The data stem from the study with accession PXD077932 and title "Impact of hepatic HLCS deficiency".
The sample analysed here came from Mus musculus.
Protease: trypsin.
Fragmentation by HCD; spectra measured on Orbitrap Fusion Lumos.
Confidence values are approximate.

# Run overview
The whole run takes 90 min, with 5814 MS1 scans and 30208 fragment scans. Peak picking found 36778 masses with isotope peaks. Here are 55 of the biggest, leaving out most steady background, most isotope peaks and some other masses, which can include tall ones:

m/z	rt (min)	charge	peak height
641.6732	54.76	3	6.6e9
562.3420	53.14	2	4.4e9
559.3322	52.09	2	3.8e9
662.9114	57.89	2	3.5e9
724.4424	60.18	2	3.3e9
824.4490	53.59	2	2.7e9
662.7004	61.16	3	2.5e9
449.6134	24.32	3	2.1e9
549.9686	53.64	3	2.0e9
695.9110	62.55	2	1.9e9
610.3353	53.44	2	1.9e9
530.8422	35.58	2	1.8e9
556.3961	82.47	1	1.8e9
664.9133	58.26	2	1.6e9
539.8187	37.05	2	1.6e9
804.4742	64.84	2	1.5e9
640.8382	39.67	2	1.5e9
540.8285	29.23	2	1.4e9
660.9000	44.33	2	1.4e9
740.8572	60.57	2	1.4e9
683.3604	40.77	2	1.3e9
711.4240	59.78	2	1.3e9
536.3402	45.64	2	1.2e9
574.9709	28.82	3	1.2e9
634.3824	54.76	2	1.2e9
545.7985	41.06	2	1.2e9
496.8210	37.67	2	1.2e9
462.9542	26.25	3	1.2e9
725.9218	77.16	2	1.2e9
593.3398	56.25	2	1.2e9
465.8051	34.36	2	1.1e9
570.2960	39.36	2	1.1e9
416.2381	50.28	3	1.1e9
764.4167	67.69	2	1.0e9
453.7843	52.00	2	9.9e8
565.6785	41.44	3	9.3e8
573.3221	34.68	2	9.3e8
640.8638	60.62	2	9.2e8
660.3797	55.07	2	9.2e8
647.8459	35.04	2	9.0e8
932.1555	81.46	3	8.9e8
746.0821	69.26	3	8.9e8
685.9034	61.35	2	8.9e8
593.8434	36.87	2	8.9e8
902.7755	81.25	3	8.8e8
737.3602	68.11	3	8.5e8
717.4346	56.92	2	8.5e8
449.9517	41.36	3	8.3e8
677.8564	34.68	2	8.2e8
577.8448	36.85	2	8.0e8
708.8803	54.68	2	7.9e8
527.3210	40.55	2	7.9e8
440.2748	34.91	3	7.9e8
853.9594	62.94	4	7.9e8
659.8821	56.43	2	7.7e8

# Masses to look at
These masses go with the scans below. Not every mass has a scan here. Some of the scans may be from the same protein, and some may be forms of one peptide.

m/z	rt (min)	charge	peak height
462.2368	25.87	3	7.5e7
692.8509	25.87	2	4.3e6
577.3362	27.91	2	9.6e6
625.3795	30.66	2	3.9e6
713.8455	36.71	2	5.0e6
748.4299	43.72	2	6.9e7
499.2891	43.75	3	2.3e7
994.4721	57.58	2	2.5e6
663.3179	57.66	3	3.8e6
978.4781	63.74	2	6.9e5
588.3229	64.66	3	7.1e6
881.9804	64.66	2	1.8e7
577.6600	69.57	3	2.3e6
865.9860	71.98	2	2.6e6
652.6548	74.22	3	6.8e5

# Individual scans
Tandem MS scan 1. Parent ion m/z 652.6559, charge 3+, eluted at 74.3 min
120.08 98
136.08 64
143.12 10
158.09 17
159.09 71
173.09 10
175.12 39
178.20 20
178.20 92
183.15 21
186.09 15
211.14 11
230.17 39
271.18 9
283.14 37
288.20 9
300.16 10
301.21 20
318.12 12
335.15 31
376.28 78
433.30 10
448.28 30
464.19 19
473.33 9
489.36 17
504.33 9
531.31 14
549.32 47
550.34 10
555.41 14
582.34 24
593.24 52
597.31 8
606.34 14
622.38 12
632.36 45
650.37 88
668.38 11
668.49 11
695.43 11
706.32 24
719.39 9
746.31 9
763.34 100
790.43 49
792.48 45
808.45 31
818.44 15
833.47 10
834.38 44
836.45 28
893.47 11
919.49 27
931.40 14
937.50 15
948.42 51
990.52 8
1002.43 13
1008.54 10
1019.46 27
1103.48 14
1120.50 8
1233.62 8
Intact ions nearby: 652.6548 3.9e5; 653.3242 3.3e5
Interpreted peaks:
  175.12 y1
  335.15 y2
  464.19 y3
  593.24 y4
  706.32 y5
  763.34 y6
  834.38 y7
  948.42 y8
  1019.46 y9
  1120.50 y10
  301.21 b1
  448.28 b2
  549.32 b3
  650.37 b4
  836.45 b5
  937.50 b6
  1008.54 b7
  158.09 y1-17
  318.12 y2-17
  746.31 y6-17
  931.40 y8-17
  1002.43 y9-17
  1103.48 y10-17
  531.31 b3-18
  632.36 b4-18
  818.44 b5-18
  919.49 b6-18
  990.52 b7-18
  1233.62 b10-17
  622.38 a4
  173.09 int(TA)
  186.09 int(AN)
  300.16 int(GIE)
  120.08 imm(F)
  159.09 imm(W)
  230.17 intact tag
Rank 1: (+229.16)-AFTTWTANAGIEEC(+57.02)R
Confidence: 99%

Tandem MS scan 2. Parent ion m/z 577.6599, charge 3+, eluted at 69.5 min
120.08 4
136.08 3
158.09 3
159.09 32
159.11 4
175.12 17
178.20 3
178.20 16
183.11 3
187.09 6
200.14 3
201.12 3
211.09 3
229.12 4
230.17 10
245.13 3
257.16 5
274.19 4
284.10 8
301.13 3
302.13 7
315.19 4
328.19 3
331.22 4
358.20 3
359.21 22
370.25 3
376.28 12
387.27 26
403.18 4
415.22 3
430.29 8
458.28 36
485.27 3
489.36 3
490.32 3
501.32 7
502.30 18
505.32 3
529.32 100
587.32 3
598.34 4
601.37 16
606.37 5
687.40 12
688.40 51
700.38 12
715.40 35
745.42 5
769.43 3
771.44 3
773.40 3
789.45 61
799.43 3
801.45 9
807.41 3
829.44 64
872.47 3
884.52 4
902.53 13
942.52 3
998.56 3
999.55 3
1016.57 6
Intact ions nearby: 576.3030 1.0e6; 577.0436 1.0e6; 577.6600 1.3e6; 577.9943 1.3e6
Interpreted peaks:
  175.12 y1
  274.19 y2
  387.27 y3
  502.30 y4
  601.37 y5
  688.40 y6
  789.45 y7
  902.53 y8
  1016.57 y9
  359.21 b1
  458.28 b2
  529.32 b3
  715.40 b4
  829.44 b5
  942.52 b6
  158.09 y1-17
  257.16 y2-17
  370.25 y3-17
  485.27 y4-17
  771.44 y7-18
  884.52 y8-18
  998.56 y9-18
  999.55 y9-17
  331.22 a1
  430.29 a2
  501.32 a3
  687.40 a4
  801.45 a5
  201.12 int(DL-28)
  229.12 int(DL)
  301.13 int(WN)
  302.13 int(SVD)
  328.19 int(VDL)
  403.18 int(TSVD)
  415.22 int(SVDL)
  159.09 imm(W)
  230.17 intact tag
Rank 1: (+229.16)-EVAWNLTSVDLVR
Confidence: 99%

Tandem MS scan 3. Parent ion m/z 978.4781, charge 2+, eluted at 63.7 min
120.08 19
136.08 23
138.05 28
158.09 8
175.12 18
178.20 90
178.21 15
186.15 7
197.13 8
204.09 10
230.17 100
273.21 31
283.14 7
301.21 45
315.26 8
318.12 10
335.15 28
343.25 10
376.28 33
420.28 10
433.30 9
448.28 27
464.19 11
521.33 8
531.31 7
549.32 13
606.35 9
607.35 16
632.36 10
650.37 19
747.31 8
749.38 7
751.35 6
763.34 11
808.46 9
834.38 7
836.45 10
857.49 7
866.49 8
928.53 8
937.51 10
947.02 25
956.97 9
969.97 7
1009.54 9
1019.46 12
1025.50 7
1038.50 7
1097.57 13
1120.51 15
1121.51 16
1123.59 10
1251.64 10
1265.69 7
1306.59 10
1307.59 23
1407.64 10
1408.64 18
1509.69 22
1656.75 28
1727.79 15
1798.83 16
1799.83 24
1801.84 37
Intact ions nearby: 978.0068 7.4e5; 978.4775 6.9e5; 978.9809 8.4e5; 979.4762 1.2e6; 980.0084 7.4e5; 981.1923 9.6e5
The same neutral mass as scan 1, in a different charge state, but 11 min earlier. Shared peaks include scan 1's b6, y1, y2, y3, y6, y7, y9 and y10.
Interpreted peaks:
  175.12 y1
  335.15 y2
  464.19 y3
  763.34 y6
  834.38 y7
  1019.46 y9
  1120.51 y10
  1306.59 y11
  1407.64 y12
  301.21 b1
  448.28 b2
  549.32 b3
  650.37 b4
  836.45 b5
  937.51 b6
  158.09 y1-17
  318.12 y2-17
  531.31 b3-18
  632.36 b4-18
  273.21 a1
  420.28 a2
  521.33 a3
  808.46 a5
  969.97 precursor-17^2
  120.08 imm(F)
  230.17 intact tag
  1121.51 y10 iso1
Rank 1: (+229.16)-AFTTWTANAGIEEC(+57.02)R
Confidence: 99%

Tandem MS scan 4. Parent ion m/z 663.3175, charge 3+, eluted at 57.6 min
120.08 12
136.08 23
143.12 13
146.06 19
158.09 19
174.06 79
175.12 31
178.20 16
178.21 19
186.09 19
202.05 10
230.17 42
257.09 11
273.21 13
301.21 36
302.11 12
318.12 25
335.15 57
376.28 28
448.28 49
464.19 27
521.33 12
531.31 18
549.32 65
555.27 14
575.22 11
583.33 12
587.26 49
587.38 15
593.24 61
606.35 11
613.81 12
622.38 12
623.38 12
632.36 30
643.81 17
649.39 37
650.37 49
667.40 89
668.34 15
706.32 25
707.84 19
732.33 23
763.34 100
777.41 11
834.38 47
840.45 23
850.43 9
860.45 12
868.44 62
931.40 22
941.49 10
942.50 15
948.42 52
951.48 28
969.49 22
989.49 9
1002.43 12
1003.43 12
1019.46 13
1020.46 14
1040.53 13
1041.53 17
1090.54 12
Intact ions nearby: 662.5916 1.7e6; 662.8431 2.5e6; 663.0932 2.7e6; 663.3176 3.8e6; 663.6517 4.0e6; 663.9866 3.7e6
Against scan 1, the neutral mass is about 31.98 Da heavier. Shared peaks include scan 1's y2, y3, y4, y5, y6, y7, y8 and y9. Shifted by that mass: that scan's b5 to 868.44, b6 to 969.49, b7 to 1040.53.
Interpreted peaks:
  175.12 y1
  335.15 y2
  464.19 y3
  593.24 y4
  706.32 y5
  763.34 y6
  834.38 y7
  948.42 y8
  1019.46 y9
  301.21 b1
  448.28 b2
  549.32 b3
  650.37 b4
  868.44 b5
  969.49 b6
  1040.53 b7
  158.09 y1-17
  318.12 y2-17
  575.22 y4-18
  931.40 y8-17
  1002.43 y9-17
  531.31 b3-18
  632.36 b4-18
  850.43 b5-18
  951.48 b6-18
  273.21 a1
  521.33 a3
  622.38 a4
  840.45 a5
  941.49 a6
  186.09 int(AN)
  120.08 imm(F)
  230.17 intact tag
  1003.43 y9-17 iso1
  1020.46 y9 iso1
Rank 1: (+229.16)-AFTTW(+31.99)TANAGIEEC(+57.02)R
Confidence: 90%

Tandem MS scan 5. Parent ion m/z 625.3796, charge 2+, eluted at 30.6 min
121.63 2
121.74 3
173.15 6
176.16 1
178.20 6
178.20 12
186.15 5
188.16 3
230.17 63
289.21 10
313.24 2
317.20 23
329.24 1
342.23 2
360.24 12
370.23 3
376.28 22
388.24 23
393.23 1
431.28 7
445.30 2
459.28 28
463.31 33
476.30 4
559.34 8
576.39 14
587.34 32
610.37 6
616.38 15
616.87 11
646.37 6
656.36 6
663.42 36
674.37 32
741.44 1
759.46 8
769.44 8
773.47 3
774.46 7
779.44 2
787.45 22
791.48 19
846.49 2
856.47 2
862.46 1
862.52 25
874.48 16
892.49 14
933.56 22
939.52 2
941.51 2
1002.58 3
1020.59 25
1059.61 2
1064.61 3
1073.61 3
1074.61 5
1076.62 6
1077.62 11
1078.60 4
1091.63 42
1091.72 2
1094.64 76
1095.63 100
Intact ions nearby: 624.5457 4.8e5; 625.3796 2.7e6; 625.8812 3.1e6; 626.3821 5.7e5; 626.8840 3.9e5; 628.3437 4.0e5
Interpreted peaks:
  376.28 y1
  463.31 y2
  576.39 y3
  663.42 y4
  791.48 y5
  862.52 y6
  933.56 y7
  317.20 b1
  388.24 b2
  459.28 b3
  587.34 b4
  674.37 b5
  787.45 b6
  874.48 b7
  445.30 y2-18
  773.47 y5-18
  774.46 y5-17
  370.23 b2-18
  656.36 b5-18
  769.44 b6-18
  856.47 b7-18
  289.21 a1
  360.24 a2
  431.28 a3
  559.34 a4
  646.37 a5
  759.46 a6
  846.49 a7
  616.38 precursor-18^2
  616.87 precursor-17^2
  230.17 intact tag
Rank 1: (+229.16)-SAAQSLSK(+229.16)
Confidence: 99%

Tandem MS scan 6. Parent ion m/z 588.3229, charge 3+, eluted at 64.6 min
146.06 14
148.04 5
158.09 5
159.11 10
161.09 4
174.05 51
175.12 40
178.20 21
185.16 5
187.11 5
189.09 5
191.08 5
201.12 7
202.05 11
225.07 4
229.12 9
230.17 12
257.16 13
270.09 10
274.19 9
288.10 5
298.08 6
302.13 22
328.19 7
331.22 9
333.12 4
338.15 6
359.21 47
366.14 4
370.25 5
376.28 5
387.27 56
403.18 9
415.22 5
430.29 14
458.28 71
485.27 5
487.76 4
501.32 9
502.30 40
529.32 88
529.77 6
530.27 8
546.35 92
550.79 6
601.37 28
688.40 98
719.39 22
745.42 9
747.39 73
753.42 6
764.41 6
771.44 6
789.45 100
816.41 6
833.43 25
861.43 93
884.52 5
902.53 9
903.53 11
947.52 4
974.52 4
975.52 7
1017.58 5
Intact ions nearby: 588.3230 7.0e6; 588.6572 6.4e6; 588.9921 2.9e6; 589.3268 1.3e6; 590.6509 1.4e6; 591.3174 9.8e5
Relative to scan 2, the neutral mass is about 31.99 Da heavier. The peaks in common include scan 2's y1, y2, y3, y4, y5, y6, y7 and y8. Moved by the same mass: scan 2's b4 to 747.39, b5 to 861.43, b6 to 974.52.
Interpreted peaks:
  175.12 y1
  274.19 y2
  387.27 y3
  502.30 y4
  601.37 y5
  688.40 y6
  789.45 y7
  902.53 y8
  359.21 b1
  458.28 b2
  529.32 b3
  747.39 b4
  861.43 b5
  974.52 b6
  158.09 y1-17
  257.16 y2-17
  370.25 y3-17
  485.27 y4-17
  771.44 y7-18
  884.52 y8-18
  331.22 a1
  430.29 a2
  501.32 a3
  719.39 a4
  833.43 a5
  159.11 int(SV-28)
  161.09 int(TS-28)
  187.11 int(SV)
  189.09 int(TS)
  201.12 int(DL-28)
  229.12 int(DL)
  302.13 int(SVD)
  328.19 int(VDL)
  333.12 int(W(+31.99)N)
  403.18 int(TSVD)
  415.22 int(SVDL)
  230.17 intact tag
Rank 1: (+229.16)-EVAW(+31.99)NLTSVDLVR
Confidence: 90%

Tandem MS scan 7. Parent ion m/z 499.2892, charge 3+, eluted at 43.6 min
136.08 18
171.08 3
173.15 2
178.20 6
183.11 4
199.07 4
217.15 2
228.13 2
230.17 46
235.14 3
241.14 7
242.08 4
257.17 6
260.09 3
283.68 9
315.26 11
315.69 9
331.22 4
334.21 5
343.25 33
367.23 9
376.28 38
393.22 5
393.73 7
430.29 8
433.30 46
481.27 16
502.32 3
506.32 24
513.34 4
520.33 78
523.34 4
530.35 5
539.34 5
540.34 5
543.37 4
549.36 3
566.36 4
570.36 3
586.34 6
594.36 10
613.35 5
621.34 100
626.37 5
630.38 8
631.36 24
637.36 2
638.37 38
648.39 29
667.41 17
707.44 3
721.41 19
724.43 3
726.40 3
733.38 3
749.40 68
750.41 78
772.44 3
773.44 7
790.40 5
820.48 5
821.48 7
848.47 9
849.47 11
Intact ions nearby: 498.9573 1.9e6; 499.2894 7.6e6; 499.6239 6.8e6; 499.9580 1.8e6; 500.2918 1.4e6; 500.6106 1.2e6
Interpreted peaks:
  376.28 y1
  433.30 y2
  217.15 y2^2
  520.33 y3
  648.39 y4
  343.25 b1
  506.32 b2
  621.34 b3
  749.40 b4
  848.47 b5
  502.32 y3-18
  630.38 y4-18
  631.36 y4-17
  315.69 y4-18^2
  315.26 a1
  721.41 a4
  820.48 a5
  228.13 int(QV)
  136.08 imm(Y)
  230.17 intact tag
Rank 1: (+229.16)-IYDQVQSGK(+229.16)
Confidence: 99%

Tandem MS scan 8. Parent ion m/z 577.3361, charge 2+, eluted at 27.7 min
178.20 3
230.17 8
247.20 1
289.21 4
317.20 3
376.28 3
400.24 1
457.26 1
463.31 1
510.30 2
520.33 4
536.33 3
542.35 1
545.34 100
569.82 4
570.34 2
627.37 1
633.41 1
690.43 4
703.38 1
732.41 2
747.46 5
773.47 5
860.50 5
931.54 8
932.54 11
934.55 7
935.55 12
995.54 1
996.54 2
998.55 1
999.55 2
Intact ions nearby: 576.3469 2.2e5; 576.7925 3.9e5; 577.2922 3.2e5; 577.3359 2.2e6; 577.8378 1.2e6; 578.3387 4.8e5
Interpreted peaks:
  376.28 y1
  463.31 y2
  520.33 y3
  317.20 b1
  289.21 a1
  230.17 intact tag
Rank 1: (+229.16)-SPGYGSK(+229.16)
Confidence: 70%

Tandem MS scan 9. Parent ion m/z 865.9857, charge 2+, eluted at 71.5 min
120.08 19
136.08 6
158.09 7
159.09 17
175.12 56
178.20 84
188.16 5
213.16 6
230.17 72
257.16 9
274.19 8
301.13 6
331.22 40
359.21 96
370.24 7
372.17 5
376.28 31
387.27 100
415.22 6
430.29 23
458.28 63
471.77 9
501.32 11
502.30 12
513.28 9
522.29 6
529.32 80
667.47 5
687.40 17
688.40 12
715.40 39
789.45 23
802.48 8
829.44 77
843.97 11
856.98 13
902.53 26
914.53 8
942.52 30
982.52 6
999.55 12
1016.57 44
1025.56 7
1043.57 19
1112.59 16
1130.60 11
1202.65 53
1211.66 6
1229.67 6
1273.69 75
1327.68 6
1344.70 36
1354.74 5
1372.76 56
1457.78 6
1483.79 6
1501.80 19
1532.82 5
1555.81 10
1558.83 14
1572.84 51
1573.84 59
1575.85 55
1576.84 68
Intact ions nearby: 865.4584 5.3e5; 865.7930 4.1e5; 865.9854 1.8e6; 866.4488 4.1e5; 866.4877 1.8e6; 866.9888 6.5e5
The same neutral mass as scan 2, at another charge, but 2 min later. Recurring here: that scan's y1, y2, y3, y4, y6, y7, y8 and y9.
Interpreted peaks:
  175.12 y1
  274.19 y2
  387.27 y3
  502.30 y4
  688.40 y6
  789.45 y7
  902.53 y8
  1016.57 y9
  1202.65 y10
  1273.69 y11
  1372.76 y12
  359.21 b1
  458.28 b2
  529.32 b3
  715.40 b4
  829.44 b5
  942.52 b6
  1043.57 b7
  1130.60 b8
  1229.67 b9
  1344.70 b10
  1457.78 b11
  158.09 y1-17
  257.16 y2-17
  370.24 y3-17
  999.55 y9-17
  1354.74 y12-18
  1025.56 b7-18
  1112.59 b8-18
  1211.66 b9-18
  1327.68 b10-17
  331.22 a1
  430.29 a2
  501.32 a3
  687.40 a4
  914.53 a6
  856.98 precursor-18^2
  213.16 int(LV)
  301.13 int(WN)
  372.17 int(AWN)
  159.09 imm(W)
  230.17 intact tag
Rank 1: (+229.16)-EVAWNLTSVDLVR
Confidence: 99%

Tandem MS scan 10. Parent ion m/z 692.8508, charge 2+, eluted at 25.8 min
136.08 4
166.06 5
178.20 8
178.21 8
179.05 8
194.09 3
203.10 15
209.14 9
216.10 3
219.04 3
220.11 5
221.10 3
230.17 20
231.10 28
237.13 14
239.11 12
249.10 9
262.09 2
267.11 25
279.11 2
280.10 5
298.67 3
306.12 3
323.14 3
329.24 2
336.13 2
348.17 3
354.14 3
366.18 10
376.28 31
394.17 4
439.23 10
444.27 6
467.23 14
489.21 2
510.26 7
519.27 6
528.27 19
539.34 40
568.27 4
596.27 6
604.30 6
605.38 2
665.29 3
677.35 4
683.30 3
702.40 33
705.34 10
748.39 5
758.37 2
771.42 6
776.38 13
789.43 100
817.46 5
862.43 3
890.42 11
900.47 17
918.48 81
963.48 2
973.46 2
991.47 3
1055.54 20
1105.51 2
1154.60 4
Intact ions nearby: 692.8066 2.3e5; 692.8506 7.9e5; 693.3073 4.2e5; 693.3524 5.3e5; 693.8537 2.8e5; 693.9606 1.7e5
Interpreted peaks:
  376.28 y1
  539.34 y2
  702.40 y3
  789.43 y4
  918.48 y5
  1055.54 y6
  528.27 y6^2
  1154.60 y7
  231.10 b2
  467.23 b4
  596.27 b5
  683.30 b6
  771.42 y4-18
  900.47 y5-18
  519.27 y6-18^2
  665.29 b6-18
  203.10 a2
  439.23 a4
  568.27 a5
  209.14 int(VH-28)
  237.13 int(VH)
  239.11 int(HE-28)
  249.10 int(HE-18)
  267.11 int(HE)
  336.13 int(HES-18)
  348.17 int(EVH-18)
  354.14 int(HES)
  366.18 int(EVH)
  136.08 imm(Y)
  230.17 intact tag
Rank 1: TEVHESYYK(+229.16)
Confidence: 99%

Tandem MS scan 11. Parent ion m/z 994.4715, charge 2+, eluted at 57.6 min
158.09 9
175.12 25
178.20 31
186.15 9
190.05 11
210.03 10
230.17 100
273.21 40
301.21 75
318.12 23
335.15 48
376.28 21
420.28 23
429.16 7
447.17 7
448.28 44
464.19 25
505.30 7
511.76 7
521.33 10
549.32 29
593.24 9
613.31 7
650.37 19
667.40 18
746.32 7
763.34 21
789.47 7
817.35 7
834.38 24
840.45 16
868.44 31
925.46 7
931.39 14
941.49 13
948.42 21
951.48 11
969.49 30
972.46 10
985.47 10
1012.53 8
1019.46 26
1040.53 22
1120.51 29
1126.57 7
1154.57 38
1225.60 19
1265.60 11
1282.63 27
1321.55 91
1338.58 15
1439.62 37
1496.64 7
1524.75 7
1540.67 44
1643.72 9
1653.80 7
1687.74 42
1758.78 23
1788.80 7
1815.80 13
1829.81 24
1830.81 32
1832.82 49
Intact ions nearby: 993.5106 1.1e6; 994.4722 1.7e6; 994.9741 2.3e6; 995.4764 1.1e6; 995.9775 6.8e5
Same neutral mass as scan 4, at another charge and at about the same time. The peaks in common include that scan's y1, y2, y3, y4, y6, y7, y8 and y9.
Interpreted peaks:
  175.12 y1
  335.15 y2
  464.19 y3
  593.24 y4
  763.34 y6
  834.38 y7
  948.42 y8
  1019.46 y9
  1120.51 y10
  1338.58 y11
  1439.62 y12
  1540.67 y13
  1687.74 y14
  301.21 b1
  448.28 b2
  549.32 b3
  650.37 b4
  868.44 b5
  969.49 b6
  1040.53 b7
  1154.57 b8
  1225.60 b9
  1282.63 b10
  1524.75 b12
  1653.80 b13
  158.09 y1-17
  318.12 y2-17
  447.17 y3-17
  746.32 y6-17
  817.35 y7-17
  931.39 y8-17
  1321.55 y11-17
  951.48 b6-18
  1265.60 b10-17
  273.21 a1
  420.28 a2
  521.33 a3
  840.45 a5
  941.49 a6
  1012.53 a7
  1126.57 a8
  985.47 precursor-18^2
  230.17 intact tag
Rank 1: (+229.16)-AFTTW(+31.99)TANAGIEEC(+57.02)R
Confidence: 90%

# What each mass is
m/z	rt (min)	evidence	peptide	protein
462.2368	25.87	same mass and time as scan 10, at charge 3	TEVHESYYK(+229.16)	Acox1
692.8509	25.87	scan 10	TEVHESYYK(+229.16)	Acox1
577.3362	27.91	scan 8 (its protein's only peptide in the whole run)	(+229.16)-SPGYGSK(+229.16) (uncertain)	Znf768, if the peptide is right (rests on one peptide)
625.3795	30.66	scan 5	(+229.16)-SAAQSLSK(+229.16)	Acox1
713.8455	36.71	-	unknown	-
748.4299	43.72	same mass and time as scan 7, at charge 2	(+229.16)-IYDQVQSGK(+229.16)	Acox1
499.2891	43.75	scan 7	(+229.16)-IYDQVQSGK(+229.16)	Acox1
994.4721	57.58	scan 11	(+229.16)-AFTTW(+31.99)TANAGIEEC(+57.02)R	Acox1
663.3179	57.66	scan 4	(+229.16)-AFTTW(+31.99)TANAGIEEC(+57.02)R	Acox1
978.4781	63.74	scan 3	(+229.16)-AFTTWTANAGIEEC(+57.02)R	Acox1
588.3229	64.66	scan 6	(+229.16)-EVAW(+31.99)NLTSVDLVR	Acox1
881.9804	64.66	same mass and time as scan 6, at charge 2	(+229.16)-EVAW(+31.99)NLTSVDLVR	Acox1
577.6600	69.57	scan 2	(+229.16)-EVAWNLTSVDLVR	Acox1
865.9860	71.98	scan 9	(+229.16)-EVAWNLTSVDLVR	Acox1
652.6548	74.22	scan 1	(+229.16)-AFTTWTANAGIEEC(+57.02)R	Acox1

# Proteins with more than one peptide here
- Scans 1, 2, 3, 4, 5, 6, 7, 9, 10 and 11: 5 peptides of Peroxisomal acyl-coenzyme A oxidase 1 (Acox1, Q9R0H0). These scans cover residues 288-295, 379-393, 438-446, 513-525 and 644-652 of its 661 residues.